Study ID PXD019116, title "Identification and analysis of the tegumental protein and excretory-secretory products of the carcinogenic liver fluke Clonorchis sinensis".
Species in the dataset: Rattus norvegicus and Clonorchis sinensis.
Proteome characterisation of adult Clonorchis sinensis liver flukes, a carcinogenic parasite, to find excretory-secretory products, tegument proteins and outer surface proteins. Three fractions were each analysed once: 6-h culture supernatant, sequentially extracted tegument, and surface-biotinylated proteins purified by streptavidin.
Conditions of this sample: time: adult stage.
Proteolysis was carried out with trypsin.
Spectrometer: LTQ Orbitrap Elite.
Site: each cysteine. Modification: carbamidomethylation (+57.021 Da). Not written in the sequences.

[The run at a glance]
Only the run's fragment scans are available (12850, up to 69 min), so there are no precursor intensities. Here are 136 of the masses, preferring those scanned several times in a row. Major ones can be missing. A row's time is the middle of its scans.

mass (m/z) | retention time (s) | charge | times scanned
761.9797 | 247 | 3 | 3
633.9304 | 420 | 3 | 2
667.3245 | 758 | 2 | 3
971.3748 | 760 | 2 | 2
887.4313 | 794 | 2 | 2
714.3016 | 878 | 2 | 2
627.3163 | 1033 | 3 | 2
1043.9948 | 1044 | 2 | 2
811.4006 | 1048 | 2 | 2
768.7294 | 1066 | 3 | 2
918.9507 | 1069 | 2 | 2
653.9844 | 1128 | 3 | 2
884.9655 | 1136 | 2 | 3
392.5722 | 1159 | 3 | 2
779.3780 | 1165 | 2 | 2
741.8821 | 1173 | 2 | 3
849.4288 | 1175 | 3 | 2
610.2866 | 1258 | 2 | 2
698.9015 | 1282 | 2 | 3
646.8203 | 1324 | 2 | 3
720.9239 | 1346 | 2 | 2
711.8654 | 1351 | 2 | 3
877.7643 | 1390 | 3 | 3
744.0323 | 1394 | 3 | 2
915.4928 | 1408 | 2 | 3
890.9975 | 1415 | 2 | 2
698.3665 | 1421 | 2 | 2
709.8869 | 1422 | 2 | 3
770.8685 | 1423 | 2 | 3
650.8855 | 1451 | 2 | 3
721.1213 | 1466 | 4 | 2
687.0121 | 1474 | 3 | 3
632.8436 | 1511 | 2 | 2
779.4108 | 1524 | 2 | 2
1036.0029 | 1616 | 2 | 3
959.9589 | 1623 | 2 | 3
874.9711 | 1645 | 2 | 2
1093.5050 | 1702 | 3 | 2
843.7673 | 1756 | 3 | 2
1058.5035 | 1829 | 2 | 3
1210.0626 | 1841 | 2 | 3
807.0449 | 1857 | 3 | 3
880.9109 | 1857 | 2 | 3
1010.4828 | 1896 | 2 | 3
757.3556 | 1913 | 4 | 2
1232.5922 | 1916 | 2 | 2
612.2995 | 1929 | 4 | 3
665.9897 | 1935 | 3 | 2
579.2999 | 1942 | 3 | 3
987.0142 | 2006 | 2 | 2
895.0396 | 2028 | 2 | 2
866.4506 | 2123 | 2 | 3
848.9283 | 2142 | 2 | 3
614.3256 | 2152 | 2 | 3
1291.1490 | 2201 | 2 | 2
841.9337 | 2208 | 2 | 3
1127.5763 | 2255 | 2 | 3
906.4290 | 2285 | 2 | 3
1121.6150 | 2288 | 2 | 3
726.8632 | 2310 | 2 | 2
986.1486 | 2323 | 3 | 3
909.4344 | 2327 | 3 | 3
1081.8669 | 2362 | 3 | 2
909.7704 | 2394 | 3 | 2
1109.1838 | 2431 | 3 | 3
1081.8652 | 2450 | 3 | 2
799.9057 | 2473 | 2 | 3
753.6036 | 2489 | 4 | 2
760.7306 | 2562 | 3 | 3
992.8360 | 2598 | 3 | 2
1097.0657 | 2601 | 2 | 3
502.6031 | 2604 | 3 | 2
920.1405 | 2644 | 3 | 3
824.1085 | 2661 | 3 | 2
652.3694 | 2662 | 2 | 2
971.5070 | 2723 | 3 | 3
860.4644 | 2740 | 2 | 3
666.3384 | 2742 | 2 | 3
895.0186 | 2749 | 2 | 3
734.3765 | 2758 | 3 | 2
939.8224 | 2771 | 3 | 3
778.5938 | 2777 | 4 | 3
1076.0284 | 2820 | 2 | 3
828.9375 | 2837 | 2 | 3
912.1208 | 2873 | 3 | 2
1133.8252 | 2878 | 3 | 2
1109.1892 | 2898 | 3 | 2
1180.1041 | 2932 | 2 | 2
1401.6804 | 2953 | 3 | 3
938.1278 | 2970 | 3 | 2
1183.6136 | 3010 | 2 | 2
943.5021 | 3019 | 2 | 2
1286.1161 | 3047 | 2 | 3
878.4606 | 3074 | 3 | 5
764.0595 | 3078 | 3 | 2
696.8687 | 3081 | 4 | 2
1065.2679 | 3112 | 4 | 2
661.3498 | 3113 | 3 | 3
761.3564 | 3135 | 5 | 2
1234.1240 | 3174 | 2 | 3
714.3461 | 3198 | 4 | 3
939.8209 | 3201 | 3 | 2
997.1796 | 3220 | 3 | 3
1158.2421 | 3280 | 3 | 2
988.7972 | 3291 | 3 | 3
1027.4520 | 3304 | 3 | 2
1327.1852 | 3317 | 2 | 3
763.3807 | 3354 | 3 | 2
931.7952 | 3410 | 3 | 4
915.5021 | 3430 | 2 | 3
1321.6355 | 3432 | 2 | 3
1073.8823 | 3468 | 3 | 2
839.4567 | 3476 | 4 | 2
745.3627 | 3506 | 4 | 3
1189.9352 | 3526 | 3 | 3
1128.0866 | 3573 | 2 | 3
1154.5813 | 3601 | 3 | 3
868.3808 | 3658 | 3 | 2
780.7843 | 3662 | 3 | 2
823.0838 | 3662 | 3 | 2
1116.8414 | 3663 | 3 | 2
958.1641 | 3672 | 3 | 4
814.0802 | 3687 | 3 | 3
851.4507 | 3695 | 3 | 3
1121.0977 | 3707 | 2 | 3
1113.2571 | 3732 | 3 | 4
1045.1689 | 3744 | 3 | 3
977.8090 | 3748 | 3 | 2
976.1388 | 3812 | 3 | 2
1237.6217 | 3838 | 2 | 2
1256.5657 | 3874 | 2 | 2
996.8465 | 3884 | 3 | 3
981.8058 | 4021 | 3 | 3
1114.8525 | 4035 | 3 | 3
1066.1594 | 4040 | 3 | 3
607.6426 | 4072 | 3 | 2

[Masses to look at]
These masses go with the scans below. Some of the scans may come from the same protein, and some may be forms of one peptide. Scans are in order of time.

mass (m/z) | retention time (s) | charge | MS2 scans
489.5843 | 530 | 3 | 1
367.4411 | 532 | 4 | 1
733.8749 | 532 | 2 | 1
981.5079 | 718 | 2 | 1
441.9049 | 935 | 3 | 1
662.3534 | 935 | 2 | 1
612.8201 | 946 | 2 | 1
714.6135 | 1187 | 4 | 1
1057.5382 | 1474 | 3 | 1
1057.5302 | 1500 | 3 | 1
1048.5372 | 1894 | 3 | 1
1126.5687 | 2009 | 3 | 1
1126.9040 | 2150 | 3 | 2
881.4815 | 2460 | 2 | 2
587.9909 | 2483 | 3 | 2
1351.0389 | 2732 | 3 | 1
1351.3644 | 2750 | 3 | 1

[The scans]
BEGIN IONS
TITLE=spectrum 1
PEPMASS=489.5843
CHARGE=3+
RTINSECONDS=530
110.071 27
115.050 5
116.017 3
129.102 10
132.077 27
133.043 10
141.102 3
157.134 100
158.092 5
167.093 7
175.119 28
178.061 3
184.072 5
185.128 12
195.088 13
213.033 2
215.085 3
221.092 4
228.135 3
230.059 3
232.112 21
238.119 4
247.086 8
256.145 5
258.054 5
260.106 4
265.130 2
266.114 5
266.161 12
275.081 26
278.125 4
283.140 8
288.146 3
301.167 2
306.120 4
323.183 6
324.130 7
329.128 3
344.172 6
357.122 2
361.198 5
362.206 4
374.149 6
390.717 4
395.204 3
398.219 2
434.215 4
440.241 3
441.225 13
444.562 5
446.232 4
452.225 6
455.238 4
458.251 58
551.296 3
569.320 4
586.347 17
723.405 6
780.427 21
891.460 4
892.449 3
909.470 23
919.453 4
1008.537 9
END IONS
Interpretation: AINCVEGHKPWR
Assignment confidence: 99%
Protein: Fructose-bisphosphate aldolase (CSKR_113606, A0A8T1MDJ1)
Identified fragments: immonium H at 110.071 | immonium C(cam) at 133.043 | a2 at 157.134 | y1-NH3 at 158.092 | internal-GH-CO at 167.093 | y1 at 175.119 | b2 at 185.128 | internal-GH at 195.088 | internal-IN at 228.135 | internal-CV-CO at 232.112 | internal-NC-CO at 247.086 | internal-CV at 260.106 | internal-HK at 266.161 | internal-NC at 275.081 | internal-EGH-H2O at 306.120 | internal-GHK at 323.183 | internal-EGH at 324.130 | y2-NH3 at 344.172 | y2 at 361.198 | y5++ at 362.206 | internal-NCV at 374.149 | y6++ at 390.717 | y3-H2O at 440.241 | y3-NH3 at 441.225 | y7-H2O++ at 446.232 | internal-EGHK at 452.225 | y7++ at 455.238 | y3 at 458.251 | y4-NH3 at 569.320 | y4 at 586.347 | y5 at 723.405 | y6 at 780.427 | y7-H2O at 891.460 | y7-NH3 at 892.449 | y7 at 909.470 | y8 at 1008.537

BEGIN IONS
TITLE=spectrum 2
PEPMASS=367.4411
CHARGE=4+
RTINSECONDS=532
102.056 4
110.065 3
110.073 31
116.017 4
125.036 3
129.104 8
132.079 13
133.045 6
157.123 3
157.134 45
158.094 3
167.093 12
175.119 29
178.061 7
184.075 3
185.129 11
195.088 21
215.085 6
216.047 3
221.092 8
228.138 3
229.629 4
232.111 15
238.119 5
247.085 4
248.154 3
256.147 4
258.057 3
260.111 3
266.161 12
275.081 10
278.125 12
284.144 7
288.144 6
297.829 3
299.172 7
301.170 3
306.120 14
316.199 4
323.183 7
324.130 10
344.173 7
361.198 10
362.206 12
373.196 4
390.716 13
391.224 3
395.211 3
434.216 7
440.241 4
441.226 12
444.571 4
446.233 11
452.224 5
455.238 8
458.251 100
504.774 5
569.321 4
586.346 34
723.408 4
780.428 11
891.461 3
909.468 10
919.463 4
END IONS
Same neutral mass as scan 1, at another charge and at about the same time. Recurring here: that scan's y3, y4, y5, y5++, y6, y6++, y7 and y7++.
Interpretation: AINCVEGHKPWR
Assignment confidence: 99%
Protein: Fructose-bisphosphate aldolase (CSKR_113606, A0A8T1MDJ1)
Identified fragments: immonium E at 102.056 | immonium H at 110.073 | a2 at 157.134 | y1-NH3 at 158.094 | internal-GH-CO at 167.093 | y1 at 175.119 | b2 at 185.129 | internal-GH at 195.088 | y3++ at 229.629 | internal-NC-CO at 247.085 | internal-HK at 266.161 | internal-NC at 275.081 | b3 at 299.172 | internal-EGH-H2O at 306.120 | internal-GHK at 323.183 | internal-EGH at 324.130 | y2-NH3 at 344.173 | y2 at 361.198 | y5++ at 362.206 | y6++ at 390.716 | y3-H2O at 440.241 | y3-NH3 at 441.226 | y7-H2O++ at 446.233 | internal-EGHK at 452.224 | y7++ at 455.238 | y3 at 458.251 | y8++ at 504.774 | y4-NH3 at 569.321 | y4 at 586.346 | y5 at 723.408 | y6 at 780.428 | y7-H2O at 891.461 | y7 at 909.468

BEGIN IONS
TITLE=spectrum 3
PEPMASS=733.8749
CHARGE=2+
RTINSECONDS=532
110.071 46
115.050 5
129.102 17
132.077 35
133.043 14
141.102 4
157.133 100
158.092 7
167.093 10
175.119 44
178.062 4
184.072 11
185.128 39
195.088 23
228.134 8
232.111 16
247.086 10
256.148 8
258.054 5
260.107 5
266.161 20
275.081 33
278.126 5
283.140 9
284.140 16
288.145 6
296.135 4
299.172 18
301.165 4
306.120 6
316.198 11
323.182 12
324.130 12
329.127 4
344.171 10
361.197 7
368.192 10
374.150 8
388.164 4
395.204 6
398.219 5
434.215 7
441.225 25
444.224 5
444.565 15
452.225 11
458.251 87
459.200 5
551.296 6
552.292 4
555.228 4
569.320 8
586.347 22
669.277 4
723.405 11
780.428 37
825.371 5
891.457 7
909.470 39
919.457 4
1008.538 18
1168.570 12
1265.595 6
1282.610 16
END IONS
The same neutral mass as scan 2, in a different charge state and at about the same time. The peaks in common include that scan's b3, y1, y2, y3, y4, y5, y6 and y7.
Interpretation: AINCVEGHKPWR
Assignment confidence: 99%
Protein: Fructose-bisphosphate aldolase (CSKR_113606, A0A8T1MDJ1)
Identified fragments: immonium H at 110.071 | immonium C(cam) at 133.043 | a2 at 157.133 | y1-NH3 at 158.092 | internal-GH-CO at 167.093 | y1 at 175.119 | b2 at 185.128 | internal-GH at 195.088 | internal-IN at 228.134 | internal-CV-CO at 232.111 | internal-NC-CO at 247.086 | internal-CV at 260.107 | internal-HK at 266.161 | internal-NC at 275.081 | internal-PW at 284.140 | b3 at 299.172 | internal-EGH-H2O at 306.120 | internal-GHK at 323.182 | internal-EGH at 324.130 | y2-NH3 at 344.171 | y2 at 361.197 | internal-NCV at 374.150 | internal-INC at 388.164 | y3-NH3 at 441.225 | internal-EGHK at 452.225 | y3 at 458.251 | b4 at 459.200 | y4-NH3 at 569.320 | y4 at 586.347 | y5 at 723.405 | y6 at 780.428 | y7-H2O at 891.457 | y7 at 909.470 | y8 at 1008.538 | y9 at 1168.570 | y10-NH3 at 1265.595 | y10 at 1282.610

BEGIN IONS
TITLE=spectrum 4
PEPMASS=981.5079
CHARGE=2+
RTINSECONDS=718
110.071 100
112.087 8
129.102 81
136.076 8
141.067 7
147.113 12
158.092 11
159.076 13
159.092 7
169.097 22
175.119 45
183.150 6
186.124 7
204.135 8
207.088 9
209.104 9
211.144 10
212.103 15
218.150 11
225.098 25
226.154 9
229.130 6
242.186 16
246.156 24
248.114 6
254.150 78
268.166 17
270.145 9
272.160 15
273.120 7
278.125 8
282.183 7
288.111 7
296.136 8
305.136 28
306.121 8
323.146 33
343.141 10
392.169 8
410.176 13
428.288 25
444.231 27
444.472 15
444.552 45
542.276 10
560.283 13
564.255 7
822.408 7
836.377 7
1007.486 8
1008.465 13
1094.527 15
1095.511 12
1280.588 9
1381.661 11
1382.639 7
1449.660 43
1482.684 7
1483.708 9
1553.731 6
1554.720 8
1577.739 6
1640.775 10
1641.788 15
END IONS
Interpretation: GTLLKPNMVTAGQSCTQR
Assignment confidence: 90%
Protein: Fructose-bisphosphate aldolase (CSKR_113606, A0A8T1MDJ1)
Identified fragments: immonium R-NH3 at 112.087 | b2-H2O at 141.067 | y1-NH3 at 158.092 | b2 at 159.076 | y1 at 175.119 | b3-H2O at 254.150 | b3 at 272.160 | internal-GQS at 273.120 | internal-PNM at 343.141 | y4 at 564.255 | y7 at 836.377 | y9 at 1008.465 | y13 at 1449.660 | y14 at 1577.739

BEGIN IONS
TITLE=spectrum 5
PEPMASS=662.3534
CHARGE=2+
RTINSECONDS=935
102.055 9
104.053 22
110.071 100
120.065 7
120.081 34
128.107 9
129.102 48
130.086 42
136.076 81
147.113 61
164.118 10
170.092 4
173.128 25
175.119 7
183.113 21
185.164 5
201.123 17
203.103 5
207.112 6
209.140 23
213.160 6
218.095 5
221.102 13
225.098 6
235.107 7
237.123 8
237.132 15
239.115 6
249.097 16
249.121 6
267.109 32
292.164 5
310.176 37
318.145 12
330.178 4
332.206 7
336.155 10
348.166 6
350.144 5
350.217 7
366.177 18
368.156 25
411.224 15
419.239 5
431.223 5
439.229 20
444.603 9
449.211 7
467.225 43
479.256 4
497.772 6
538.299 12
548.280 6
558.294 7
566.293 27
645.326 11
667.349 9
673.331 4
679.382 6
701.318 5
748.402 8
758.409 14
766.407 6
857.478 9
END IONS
Interpretation: VTEHVLSFTYK
Assignment confidence: 99%
Protein: Fructose-bisphosphate aldolase (CSKR_113606, A0A8T1MDJ1)
Identified fragments: immonium E at 102.055 | immonium H at 110.071 | immonium F at 120.081 | y1-H2O at 129.102 | y1-NH3 at 130.086 | immonium Y at 136.076 | y1 at 147.113 | a2 at 173.128 | b2-H2O at 183.113 | internal-VL-CO at 185.164 | b2 at 201.123 | internal-SF-CO at 207.112 | internal-VL at 213.160 | internal-SF at 235.107 | internal-EH-CO at 239.115 | internal-EH-H2O at 249.097 | internal-FT at 249.121 | internal-EH at 267.109 | y2-H2O at 292.164 | y2 at 310.176 | internal-SFT-H2O at 318.145 | internal-SFT at 336.155 | internal-EHV-H2O at 348.166 | internal-TEH-H2O at 350.144 | internal-HVL at 350.217 | internal-EHV at 366.177 | internal-TEH at 368.156 | y3 at 411.224 | a4 at 439.229 | b4-H2O at 449.211 | b4 at 467.225 | y8++ at 497.772 | a5 at 538.299 | b5-H2O at 548.280 | y4 at 558.294 | b5 at 566.293 | y5 at 645.326 | b6 at 679.382 | b7-H2O at 748.402 | y6 at 758.409 | b7 at 766.407 | y7 at 857.478

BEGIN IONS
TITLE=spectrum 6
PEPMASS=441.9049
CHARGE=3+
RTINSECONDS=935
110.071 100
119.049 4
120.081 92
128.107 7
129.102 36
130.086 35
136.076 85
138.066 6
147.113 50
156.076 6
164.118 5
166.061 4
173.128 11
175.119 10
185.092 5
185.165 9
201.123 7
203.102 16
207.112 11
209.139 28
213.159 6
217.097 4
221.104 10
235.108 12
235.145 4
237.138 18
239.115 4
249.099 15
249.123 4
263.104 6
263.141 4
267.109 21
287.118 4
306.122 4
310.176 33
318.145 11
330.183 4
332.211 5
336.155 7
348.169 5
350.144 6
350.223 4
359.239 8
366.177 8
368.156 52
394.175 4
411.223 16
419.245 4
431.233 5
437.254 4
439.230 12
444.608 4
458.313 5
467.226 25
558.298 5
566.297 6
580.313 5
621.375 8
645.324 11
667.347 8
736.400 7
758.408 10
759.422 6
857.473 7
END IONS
The same neutral mass as scan 5, at another charge and at about the same time. Shared peaks include scan 5's b5, y1, y2, y3, y4, y5, y6 and y7.
Interpretation: VTEHVLSFTYK
Assignment confidence: 99%
Protein: Fructose-bisphosphate aldolase (CSKR_113606, A0A8T1MDJ1)
Identified fragments: immonium H at 110.071 | immonium F at 120.081 | y1-H2O at 129.102 | y1-NH3 at 130.086 | immonium Y at 136.076 | y1 at 147.113 | a2 at 173.128 | internal-VL-CO at 185.165 | b2 at 201.123 | internal-SF-CO at 207.112 | internal-VL at 213.159 | internal-SF-H2O at 217.097 | internal-SF at 235.108 | internal-EH-CO at 239.115 | internal-EH-H2O at 249.099 | internal-FT at 249.123 | internal-EH at 267.109 | y2 at 310.176 | internal-SFT-H2O at 318.145 | internal-SFT at 336.155 | internal-EHV-H2O at 348.169 | internal-TEH-H2O at 350.144 | internal-EHV at 366.177 | internal-TEH at 368.156 | y3 at 411.223 | internal-HVLS at 437.254 | a4 at 439.230 | b4 at 467.226 | y4 at 558.298 | b5 at 566.297 | y5 at 645.324 | y6 at 758.408 | y7 at 857.473

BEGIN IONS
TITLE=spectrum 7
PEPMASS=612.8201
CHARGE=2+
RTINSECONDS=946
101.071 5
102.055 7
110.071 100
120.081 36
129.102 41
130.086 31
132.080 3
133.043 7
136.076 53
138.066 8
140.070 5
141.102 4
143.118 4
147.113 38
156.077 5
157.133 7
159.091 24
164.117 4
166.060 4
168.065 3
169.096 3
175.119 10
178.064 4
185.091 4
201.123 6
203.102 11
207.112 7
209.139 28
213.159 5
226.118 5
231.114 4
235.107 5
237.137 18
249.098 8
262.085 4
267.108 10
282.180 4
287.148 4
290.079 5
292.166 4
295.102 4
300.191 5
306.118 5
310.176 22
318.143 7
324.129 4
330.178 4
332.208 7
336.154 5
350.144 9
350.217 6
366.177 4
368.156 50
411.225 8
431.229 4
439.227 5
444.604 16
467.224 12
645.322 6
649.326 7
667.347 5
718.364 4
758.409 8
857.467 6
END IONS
Against scan 5, the neutral mass is about 99.07 Da lighter. Recurring here: that scan's y1, y2, y3, y5, y6 and y7. Moved by the same mass: scan 5's b4 to 368.156 (b3 here), b5 to 467.224 (b4 here), b7 to 667.347 (b6 here).
Interpretation: TEHVLSFTYK
Assignment confidence: 99%
Protein: Fructose-bisphosphate aldolase (CSKR_113606, A0A8T1MDJ1)
Identified fragments: immonium E at 102.055 | immonium H at 110.071 | immonium F at 120.081 | y1-H2O at 129.102 | y1-NH3 at 130.086 | immonium Y at 136.076 | y1 at 147.113 | internal-LS at 201.123 | a2 at 203.102 | internal-SF-CO at 207.112 | internal-VL at 213.159 | internal-SF at 235.107 | internal-EH-H2O at 249.098 | internal-EH at 267.108 | internal-VLS-H2O at 282.180 | y2-H2O at 292.166 | internal-VLS at 300.191 | y2 at 310.176 | internal-SFT-H2O at 318.143 | internal-SFT at 336.154 | b3-H2O at 350.144 | internal-HVL at 350.217 | internal-EHV at 366.177 | b3 at 368.156 | y3 at 411.225 | a4 at 439.227 | b4 at 467.224 | y5 at 645.322 | b6-H2O at 649.326 | b6 at 667.347 | y6 at 758.409 | y7 at 857.467

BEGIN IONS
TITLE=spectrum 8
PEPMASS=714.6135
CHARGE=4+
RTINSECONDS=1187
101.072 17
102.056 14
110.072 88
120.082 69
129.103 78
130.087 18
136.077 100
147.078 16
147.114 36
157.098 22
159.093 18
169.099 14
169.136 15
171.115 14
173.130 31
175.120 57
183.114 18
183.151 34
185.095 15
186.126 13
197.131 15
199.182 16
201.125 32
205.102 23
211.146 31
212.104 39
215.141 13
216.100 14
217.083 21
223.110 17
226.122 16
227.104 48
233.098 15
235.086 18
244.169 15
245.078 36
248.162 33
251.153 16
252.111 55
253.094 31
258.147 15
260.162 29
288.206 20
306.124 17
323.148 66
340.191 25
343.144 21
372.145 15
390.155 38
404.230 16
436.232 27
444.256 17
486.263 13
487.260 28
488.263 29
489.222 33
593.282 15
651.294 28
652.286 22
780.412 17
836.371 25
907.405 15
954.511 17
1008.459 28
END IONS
Against scan 4, this peptide measures about 893.42 Da heavier. The peaks in common include scan 4's y1, y7 and y9.
Interpretation: DHHVYLEGTLLKPNMVTAGQSCTQR
Assignment confidence: 90%
Protein: Fructose-bisphosphate aldolase (CSKR_113606, A0A8T1MDJ1)
Identified fragments: immonium Q at 101.072 | immonium E at 102.056 | immonium H at 110.072 | immonium Y at 136.077 | y1 at 175.120 | b2-H2O at 235.086 | b2 at 253.094 | internal-PNM at 343.144 | b3-H2O at 372.145 | b3 at 390.155 | y3 at 404.230 | b4 at 489.222 | y5 at 651.294 | b5 at 652.286 | y7 at 836.371 | y8 at 907.405 | y9 at 1008.459

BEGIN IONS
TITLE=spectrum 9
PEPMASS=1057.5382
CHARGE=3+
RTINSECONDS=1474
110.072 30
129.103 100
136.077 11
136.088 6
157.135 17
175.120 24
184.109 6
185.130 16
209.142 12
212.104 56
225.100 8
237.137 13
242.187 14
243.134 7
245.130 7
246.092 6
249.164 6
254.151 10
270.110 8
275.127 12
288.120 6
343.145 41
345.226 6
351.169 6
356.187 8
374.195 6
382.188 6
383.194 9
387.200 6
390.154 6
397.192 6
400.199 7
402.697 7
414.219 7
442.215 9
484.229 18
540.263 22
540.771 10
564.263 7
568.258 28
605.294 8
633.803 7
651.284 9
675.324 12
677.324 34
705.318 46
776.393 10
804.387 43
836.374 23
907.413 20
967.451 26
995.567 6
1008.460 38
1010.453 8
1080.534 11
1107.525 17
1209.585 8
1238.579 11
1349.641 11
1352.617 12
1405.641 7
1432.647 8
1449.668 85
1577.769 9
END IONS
Against scan 8, this peptide measures about 315.17 Da heavier. Shared peaks include that scan's y1, y7, y8 and y9. Shifted by that mass: that scan's b2 to 568.258 (b5 here), b3 to 705.318 (b6 here), b4 to 804.387 (b7 here), b5 to 967.451 (b8 here).
Interpretation: ALMDHHVYLEGTLLKPNMVTAGQSCTQR
Assignment confidence: 99%
Protein: Fructose-bisphosphate aldolase (CSKR_113606, A0A8T1MDJ1)
Identified fragments: immonium H at 110.072 | immonium Y at 136.077 | a2 at 157.135 | y1 at 175.120 | internal-PN-CO at 184.109 | b2 at 185.130 | internal-HV-CO at 209.142 | internal-PN at 212.104 | internal-HV at 237.137 | internal-LK at 242.187 | internal-LE at 243.134 | internal-NM at 246.092 | internal-EGT-H2O at 270.110 | internal-HH at 275.127 | internal-EGT at 288.120 | internal-PNM at 343.145 | internal-HHV at 374.195 | y3-NH3 at 387.200 | internal-DHH at 390.154 | internal-HVY at 400.199 | b7++ at 402.697 | internal-PNMV at 442.215 | b8++ at 484.229 | a5 at 540.263 | b9++ at 540.771 | y4 at 564.263 | b5 at 568.258 | b10++ at 605.294 | b11++ at 633.803 | b12-H2O++ at 675.324 | a6 at 677.324 | b6 at 705.318 | a7 at 776.393 | b7 at 804.387 | y7 at 836.374 | y8 at 907.413 | b8 at 967.451 | y9 at 1008.460 | b9 at 1080.534 | y10 at 1107.525 | b10 at 1209.585 | y11 at 1238.579 | b12-H2O at 1349.641 | y12 at 1352.617 | y13-NH3 at 1432.647 | y13 at 1449.668 | y14 at 1577.769

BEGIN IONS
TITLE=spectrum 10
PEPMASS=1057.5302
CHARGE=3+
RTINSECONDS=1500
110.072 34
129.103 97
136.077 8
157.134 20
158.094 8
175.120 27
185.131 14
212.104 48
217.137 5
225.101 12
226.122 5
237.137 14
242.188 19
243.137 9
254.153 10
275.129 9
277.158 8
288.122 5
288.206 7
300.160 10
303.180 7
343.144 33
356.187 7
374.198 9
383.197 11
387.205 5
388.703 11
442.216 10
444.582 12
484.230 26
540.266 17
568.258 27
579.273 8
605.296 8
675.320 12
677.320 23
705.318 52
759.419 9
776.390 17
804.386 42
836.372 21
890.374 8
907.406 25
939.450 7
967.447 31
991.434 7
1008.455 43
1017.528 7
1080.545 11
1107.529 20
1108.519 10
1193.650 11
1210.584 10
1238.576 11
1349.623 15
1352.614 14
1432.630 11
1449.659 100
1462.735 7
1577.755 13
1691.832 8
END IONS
Same precursor as scan 9 and at about the same time. The peaks in common include that scan's y7, y8, y9, y10, y11, y12, y13 and y14.
Interpretation: ALMDHHVYLEGTLLKPNMVTAGQSCTQR
Assignment confidence: 99%
Protein: Fructose-bisphosphate aldolase (CSKR_113606, A0A8T1MDJ1)
Identified fragments: immonium H at 110.072 | immonium Y at 136.077 | a2 at 157.134 | y1-NH3 at 158.094 | y1 at 175.120 | b2 at 185.131 | internal-PN at 212.104 | internal-HV at 237.137 | internal-LK at 242.188 | internal-LE at 243.137 | internal-HH at 275.129 | internal-YL at 277.158 | internal-EGT at 288.122 | y2 at 303.180 | internal-PNM at 343.144 | internal-HHV at 374.198 | y3-NH3 at 387.205 | internal-PNMV at 442.216 | b8++ at 484.230 | a5 at 540.266 | b5 at 568.258 | b10++ at 605.296 | b12-H2O++ at 675.320 | a6 at 677.320 | b6 at 705.318 | a7 at 776.390 | b7 at 804.386 | y7 at 836.372 | y8-NH3 at 890.374 | y8 at 907.406 | a8 at 939.450 | b8 at 967.447 | y9-NH3 at 991.434 | y9 at 1008.455 | b9 at 1080.545 | y10 at 1107.529 | y11 at 1238.576 | b12-H2O at 1349.623 | y12 at 1352.614 | y13-NH3 at 1432.630 | y13 at 1449.659 | b13-H2O at 1462.735 | y14 at 1577.755

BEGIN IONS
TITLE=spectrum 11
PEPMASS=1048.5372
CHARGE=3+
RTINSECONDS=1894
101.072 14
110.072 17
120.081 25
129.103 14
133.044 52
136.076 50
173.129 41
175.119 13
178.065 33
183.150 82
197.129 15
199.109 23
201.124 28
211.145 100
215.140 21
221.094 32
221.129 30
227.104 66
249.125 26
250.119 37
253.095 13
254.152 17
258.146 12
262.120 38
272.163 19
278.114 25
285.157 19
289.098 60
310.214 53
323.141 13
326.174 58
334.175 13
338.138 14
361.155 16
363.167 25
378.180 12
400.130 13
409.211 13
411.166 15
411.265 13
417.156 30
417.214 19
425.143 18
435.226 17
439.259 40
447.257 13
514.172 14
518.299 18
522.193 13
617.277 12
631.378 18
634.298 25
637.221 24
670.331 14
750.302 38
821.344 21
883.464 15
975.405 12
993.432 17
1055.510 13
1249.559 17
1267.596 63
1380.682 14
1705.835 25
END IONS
Interpretation: SICQQNGLVPIVEPEVLPDGDHDLATAQK
Assignment confidence: 90%
Protein: Fructose-bisphosphate aldolase (CSKR_113606, A0A8T1MDJ1)
Identified fragments: immonium Q at 101.072 | immonium H at 110.072 | y1-H2O at 129.103 | immonium C(cam) at 133.044 | a2 at 173.129 | b2 at 201.124 | y2-NH3 at 258.146 | internal-NGL at 285.157 | internal-LVP at 310.214 | internal-VEP at 326.174 | b3 at 361.155 | internal-CQQ at 417.156 | internal-DGDH at 425.143 | internal-PIVE at 439.259 | y4 at 447.257 | y5 at 518.299 | internal-PDGDH at 522.193 | b5 at 617.277 | y6 at 631.378 | y12++ at 634.298 | internal-PDGDHD at 637.221 | y8 at 883.464 | y10 at 1055.510 | y12 at 1267.596 | y13 at 1380.682 | y16 at 1705.835

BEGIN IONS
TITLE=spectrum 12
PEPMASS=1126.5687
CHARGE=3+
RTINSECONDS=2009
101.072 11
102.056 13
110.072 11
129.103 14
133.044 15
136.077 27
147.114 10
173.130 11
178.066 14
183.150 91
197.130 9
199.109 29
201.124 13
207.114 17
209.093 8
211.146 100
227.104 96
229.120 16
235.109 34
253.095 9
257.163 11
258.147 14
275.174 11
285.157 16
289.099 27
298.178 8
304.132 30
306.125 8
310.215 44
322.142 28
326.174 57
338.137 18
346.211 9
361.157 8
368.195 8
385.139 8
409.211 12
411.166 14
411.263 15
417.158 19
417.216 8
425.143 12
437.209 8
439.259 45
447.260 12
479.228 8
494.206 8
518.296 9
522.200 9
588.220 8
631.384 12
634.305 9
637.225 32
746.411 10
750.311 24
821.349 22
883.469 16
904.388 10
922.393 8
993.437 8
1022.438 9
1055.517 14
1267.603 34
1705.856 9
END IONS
Compared with scan 11, the neutral mass is about 234.09 Da heavier. Recurring here: that scan's y4, y5, y6, y8, y10, y12, y12++ and y16.
Interpretation: YASICQQNGLVPIVEPEVLPDGDHDLATAQK
Assignment confidence: 90%
Protein: Fructose-bisphosphate aldolase (CSKR_113606, A0A8T1MDJ1)
Identified fragments: immonium Q at 101.072 | immonium E at 102.056 | immonium H at 110.072 | y1-H2O at 129.103 | immonium C(cam) at 133.044 | immonium Y at 136.077 | y1 at 147.114 | a2 at 207.114 | b2 at 235.109 | y2-H2O at 257.163 | y2-NH3 at 258.147 | y2 at 275.174 | internal-NGL at 285.157 | b3-H2O at 304.132 | internal-LVP at 310.215 | b3 at 322.142 | internal-VEP at 326.174 | y3 at 346.211 | internal-SIC at 361.157 | internal-PDGD at 385.139 | internal-CQQ at 417.158 | b4-H2O at 417.216 | internal-DGDH at 425.143 | internal-PIVE at 439.259 | y4 at 447.260 | y5 at 518.296 | internal-PDGDH at 522.200 | y6 at 631.384 | y12++ at 634.305 | internal-PDGDHD at 637.225 | y7 at 746.411 | y8 at 883.469 | b9 at 1022.438 | y10 at 1055.517 | y12 at 1267.603 | y16 at 1705.856

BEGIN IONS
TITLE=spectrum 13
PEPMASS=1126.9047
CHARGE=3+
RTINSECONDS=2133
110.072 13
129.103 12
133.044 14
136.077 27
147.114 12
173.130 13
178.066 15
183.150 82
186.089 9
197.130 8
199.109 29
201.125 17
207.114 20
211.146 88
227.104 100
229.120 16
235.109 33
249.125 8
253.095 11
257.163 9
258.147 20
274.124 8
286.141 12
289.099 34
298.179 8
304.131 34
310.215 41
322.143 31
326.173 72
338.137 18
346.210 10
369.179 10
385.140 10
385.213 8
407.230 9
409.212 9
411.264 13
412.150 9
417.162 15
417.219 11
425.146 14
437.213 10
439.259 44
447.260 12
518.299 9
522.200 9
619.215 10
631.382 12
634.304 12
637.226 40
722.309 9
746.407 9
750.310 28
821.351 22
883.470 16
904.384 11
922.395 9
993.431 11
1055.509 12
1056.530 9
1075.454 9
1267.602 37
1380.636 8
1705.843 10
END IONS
Interpretation: YASICQQN[Deamidated]GLVPIVEPEVLPDGDHDLATAQK
Assignment confidence: 50%
Other possibilities: YASICQQNGLVPIVEPEVLPDGDHDLATAQK via the M+1 peak - 35%
Protein: Fructose-bisphosphate aldolase (CSKR_113606, A0A8T1MDJ1), if the peptide is right
Identified fragments (first sequence): immonium H at 110.072 | y1-H2O at 129.103 | immonium C(cam) at 133.044 | immonium Y at 136.077 | y1 at 147.114 | a2 at 207.114 | b2 at 235.109 | y2-H2O at 257.163 | y2-NH3 at 258.147 | internal-N[Deamidated]GL at 286.141 | b3-H2O at 304.131 | internal-LVP at 310.215 | b3 at 322.143 | internal-VEP at 326.173 | y3 at 346.210 | internal-PDGD at 385.140 | internal-N[Deamidated]GLV at 385.213 | b4-H2O at 417.219 | internal-DGDH at 425.146 | internal-PIVE at 439.259 | y4 at 447.260 | y5 at 518.299 | internal-PDGDH at 522.200 | y6 at 631.382 | y12++ at 634.304 | internal-PDGDHD at 637.226 | y7 at 746.407 | y8 at 883.470 | y10 at 1055.509 | y12 at 1267.602 | y16 at 1705.843

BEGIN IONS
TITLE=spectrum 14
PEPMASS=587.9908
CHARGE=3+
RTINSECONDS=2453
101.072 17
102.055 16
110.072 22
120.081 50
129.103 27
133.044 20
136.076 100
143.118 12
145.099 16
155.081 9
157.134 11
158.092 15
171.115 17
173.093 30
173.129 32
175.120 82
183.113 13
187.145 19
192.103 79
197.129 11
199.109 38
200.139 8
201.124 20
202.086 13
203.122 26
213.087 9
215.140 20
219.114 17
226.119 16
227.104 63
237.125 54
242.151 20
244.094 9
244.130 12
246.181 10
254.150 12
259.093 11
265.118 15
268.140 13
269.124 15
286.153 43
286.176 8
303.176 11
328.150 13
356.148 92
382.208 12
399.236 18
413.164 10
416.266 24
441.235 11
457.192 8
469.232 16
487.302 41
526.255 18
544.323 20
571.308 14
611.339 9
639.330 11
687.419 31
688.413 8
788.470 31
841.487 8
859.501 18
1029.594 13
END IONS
Interpretation: YTPEEIGLATVTALQR
Assignment confidence: 99%
Protein: Fructose-bisphosphate aldolase (CSKR_113606, A0A8T1MDJ1)
Identified fragments: immonium Q at 101.072 | immonium E at 102.055 | immonium Y at 136.076 | y1-NH3 at 158.092 | y1 at 175.120 | a2 at 237.125 | internal-GLA at 242.151 | b2 at 265.118 | y2-NH3 at 286.153 | internal-LAT at 286.176 | y2 at 303.176 | internal-TPE at 328.150 | internal-PEE at 356.148 | y3-NH3 at 399.236 | y3 at 416.266 | internal-PEEI at 469.232 | y4 at 487.302 | internal-PEEIG at 526.255 | y6 at 687.419 | y7 at 788.470 | y8-H2O at 841.487 | y8 at 859.501 | y10 at 1029.594

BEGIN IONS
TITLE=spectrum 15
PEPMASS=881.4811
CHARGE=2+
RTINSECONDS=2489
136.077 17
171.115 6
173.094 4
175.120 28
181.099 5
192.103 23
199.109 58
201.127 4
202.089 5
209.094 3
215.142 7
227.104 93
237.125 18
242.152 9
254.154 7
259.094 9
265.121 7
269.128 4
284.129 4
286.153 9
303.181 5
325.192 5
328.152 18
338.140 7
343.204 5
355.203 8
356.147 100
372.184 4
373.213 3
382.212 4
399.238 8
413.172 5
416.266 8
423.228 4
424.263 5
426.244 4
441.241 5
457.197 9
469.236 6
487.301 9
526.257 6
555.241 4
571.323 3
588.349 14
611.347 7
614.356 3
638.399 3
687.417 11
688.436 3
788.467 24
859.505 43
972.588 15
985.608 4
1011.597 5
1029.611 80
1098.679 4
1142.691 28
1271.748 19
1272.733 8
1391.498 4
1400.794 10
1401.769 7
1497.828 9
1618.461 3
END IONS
The same neutral mass as scan 14, at another charge. The peaks in common include that scan's y1, y2, y3, y4, y6, y7, y8 and y10.
Interpretation: YTPEEIGLATVTALQR
Assignment confidence: 99%
Protein: Fructose-bisphosphate aldolase (CSKR_113606, A0A8T1MDJ1)
Identified fragments: immonium Y at 136.077 | internal-IG at 171.115 | internal-AT at 173.094 | y1 at 175.120 | internal-TP-H2O at 181.099 | internal-TP at 199.109 | internal-TV at 201.127 | internal-PE-H2O at 209.094 | internal-PE at 227.104 | a2 at 237.125 | internal-LQ at 242.152 | internal-EE at 259.094 | b2 at 265.121 | y2-NH3 at 286.153 | y2 at 303.181 | internal-TPE at 328.152 | internal-PEE at 356.147 | internal-ATVT at 373.213 | y3-NH3 at 399.238 | y3 at 416.266 | internal-TPEE at 457.197 | y4 at 487.301 | internal-PEEIG at 526.257 | y5-NH3 at 571.323 | y5 at 588.349 | y6 at 687.417 | y7 at 788.467 | y8 at 859.505 | y9 at 972.588 | y10-H2O at 1011.597 | y10 at 1029.611 | y11 at 1142.691 | y12 at 1271.748 | y13 at 1400.794 | y14 at 1497.828

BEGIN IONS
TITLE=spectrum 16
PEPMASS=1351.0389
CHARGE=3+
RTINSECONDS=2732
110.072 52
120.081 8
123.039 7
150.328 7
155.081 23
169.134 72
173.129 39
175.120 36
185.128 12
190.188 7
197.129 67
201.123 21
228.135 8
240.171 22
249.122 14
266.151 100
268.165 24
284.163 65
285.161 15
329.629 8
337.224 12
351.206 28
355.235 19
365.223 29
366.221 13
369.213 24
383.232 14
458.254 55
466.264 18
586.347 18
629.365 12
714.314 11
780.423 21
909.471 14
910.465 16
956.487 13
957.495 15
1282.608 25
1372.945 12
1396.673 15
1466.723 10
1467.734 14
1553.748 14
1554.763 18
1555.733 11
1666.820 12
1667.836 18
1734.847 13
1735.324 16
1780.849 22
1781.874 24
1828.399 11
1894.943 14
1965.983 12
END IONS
Interpretation: TVPVSVPGITFLSGGQSEEEAAINLSAIN[Deamidated]CVEGHKPWR
Assignment confidence: 40%
Other possibilities: TVPVSVPGITFLSGGQSEEEAAIN[Deamidated]LSAINCVEGHKPWR - 15%
Protein: Fructose-bisphosphate aldolase (CSKR_113606, A0A8T1MDJ1), if the peptide is right
Identified fragments (first sequence): immonium H at 110.072 | immonium F at 120.081 | a2 at 173.129 | y1 at 175.120 | b2 at 201.123 | internal-PVS-H2O at 266.151 | internal-PGI at 268.165 | internal-PVS at 284.163 | y4-NH3++ at 285.161 | internal-PGIT at 369.213 | internal-VPVS at 383.232 | y3 at 458.254 | b5-H2O at 466.264 | y4 at 586.347 | internal-PGITFL at 629.365 | y6 at 780.423 | y7 at 909.471 | y11 at 1396.673 | y12 at 1467.734 | y13 at 1554.763 | y14 at 1667.836 | y32++ at 1734.847 | y15 at 1781.874 | y16 at 1894.943 | y17 at 1965.983

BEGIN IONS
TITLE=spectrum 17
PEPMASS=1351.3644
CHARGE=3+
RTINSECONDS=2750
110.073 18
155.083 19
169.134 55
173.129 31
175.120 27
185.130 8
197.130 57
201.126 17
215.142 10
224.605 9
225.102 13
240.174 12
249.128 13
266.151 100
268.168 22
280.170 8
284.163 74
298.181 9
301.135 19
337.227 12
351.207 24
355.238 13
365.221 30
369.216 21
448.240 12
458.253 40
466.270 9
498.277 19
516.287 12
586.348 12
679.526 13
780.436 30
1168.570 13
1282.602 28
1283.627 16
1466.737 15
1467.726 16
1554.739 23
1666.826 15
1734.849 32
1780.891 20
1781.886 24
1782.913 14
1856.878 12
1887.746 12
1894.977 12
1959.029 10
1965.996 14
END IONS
Interpretation: TVPVSVPGITFLSGGQSEEEAAINLSAIN[Deamidated]CVEGHKPWR via the M+1 peak
Assignment confidence: 55%
Other possibilities: TVPVSVPGITFLSGGQSEEEAAIN[Deamidated]LSAINCVEGHKPWR via the M+1 peak - 35%
Protein: Fructose-bisphosphate aldolase (CSKR_113606, A0A8T1MDJ1)
Identified fragments (first sequence): immonium H at 110.073 | a2 at 173.129 | y1 at 175.120 | b2 at 201.126 | internal-PVS-H2O at 266.151 | internal-PGI at 268.168 | b3-H2O at 280.170 | internal-PVS at 284.163 | b3 at 298.181 | internal-PGIT at 369.216 | y3 at 458.253 | b5-H2O at 466.270 | internal-PGITF at 516.287 | y4 at 586.348 | y6 at 780.436 | y9 at 1168.570 | y10 at 1283.627 | y12 at 1467.726 | y13 at 1554.739 | y32++ at 1734.849 | y15 at 1781.886 | y16 at 1894.977 | y17 at 1965.996

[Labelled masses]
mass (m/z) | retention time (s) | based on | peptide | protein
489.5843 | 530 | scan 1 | AINCVEGHKPWR | Fructose-bisphosphate aldolase (A0A8T1MDJ1)
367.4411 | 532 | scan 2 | AINCVEGHKPWR | Fructose-bisphosphate aldolase (A0A8T1MDJ1)
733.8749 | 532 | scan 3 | AINCVEGHKPWR | Fructose-bisphosphate aldolase (A0A8T1MDJ1)
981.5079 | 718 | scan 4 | GTLLKPNMVTAGQSCTQR | Fructose-bisphosphate aldolase (A0A8T1MDJ1)
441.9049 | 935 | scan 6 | VTEHVLSFTYK | Fructose-bisphosphate aldolase (A0A8T1MDJ1)
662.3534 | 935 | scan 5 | VTEHVLSFTYK | Fructose-bisphosphate aldolase (A0A8T1MDJ1)
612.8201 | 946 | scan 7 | TEHVLSFTYK | Fructose-bisphosphate aldolase (A0A8T1MDJ1)
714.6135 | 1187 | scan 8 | DHHVYLEGTLLKPNMVTAGQSCTQR | Fructose-bisphosphate aldolase (A0A8T1MDJ1)
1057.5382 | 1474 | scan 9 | ALMDHHVYLEGTLLKPNMVTAGQSCTQR | Fructose-bisphosphate aldolase (A0A8T1MDJ1)
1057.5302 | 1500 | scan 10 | ALMDHHVYLEGTLLKPNMVTAGQSCTQR | Fructose-bisphosphate aldolase (A0A8T1MDJ1)
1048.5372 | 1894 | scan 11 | SICQQNGLVPIVEPEVLPDGDHDLATAQK | Fructose-bisphosphate aldolase (A0A8T1MDJ1)
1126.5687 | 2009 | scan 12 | YASICQQNGLVPIVEPEVLPDGDHDLATAQK | Fructose-bisphosphate aldolase (A0A8T1MDJ1)
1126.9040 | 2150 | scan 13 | YASICQQN[Deamidated]GLVPIVEPEVLPDGDHDLATAQK (only a guess) | Fructose-bisphosphate aldolase (A0A8T1MDJ1), if the peptide is right
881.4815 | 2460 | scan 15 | YTPEEIGLATVTALQR | Fructose-bisphosphate aldolase (A0A8T1MDJ1)
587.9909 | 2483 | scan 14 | YTPEEIGLATVTALQR | Fructose-bisphosphate aldolase (A0A8T1MDJ1)
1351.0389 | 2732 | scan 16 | TVPVSVPGITFLSGGQSEEEAAINLSAIN[Deamidated]CVEGHKPWR (only a guess) | Fructose-bisphosphate aldolase (A0A8T1MDJ1), if the peptide is right
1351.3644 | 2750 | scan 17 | TVPVSVPGITFLSGGQSEEEAAINLSAIN[Deamidated]CVEGHKPWR via the M+1 peak (uncertain) | Fructose-bisphosphate aldolase (A0A8T1MDJ1)

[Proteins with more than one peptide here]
- Scans 1, 2, 3, 4, 5, 6, 7, 8, 9, 10, 11, 12, 14, 15 and 17: 10 peptides of Fructose-bisphosphate aldolase (CSKR_113606, A0A8T1MDJ1). These scans cover residues 173-296 of its 362 residues. Scans 13 and 16 may belong here too.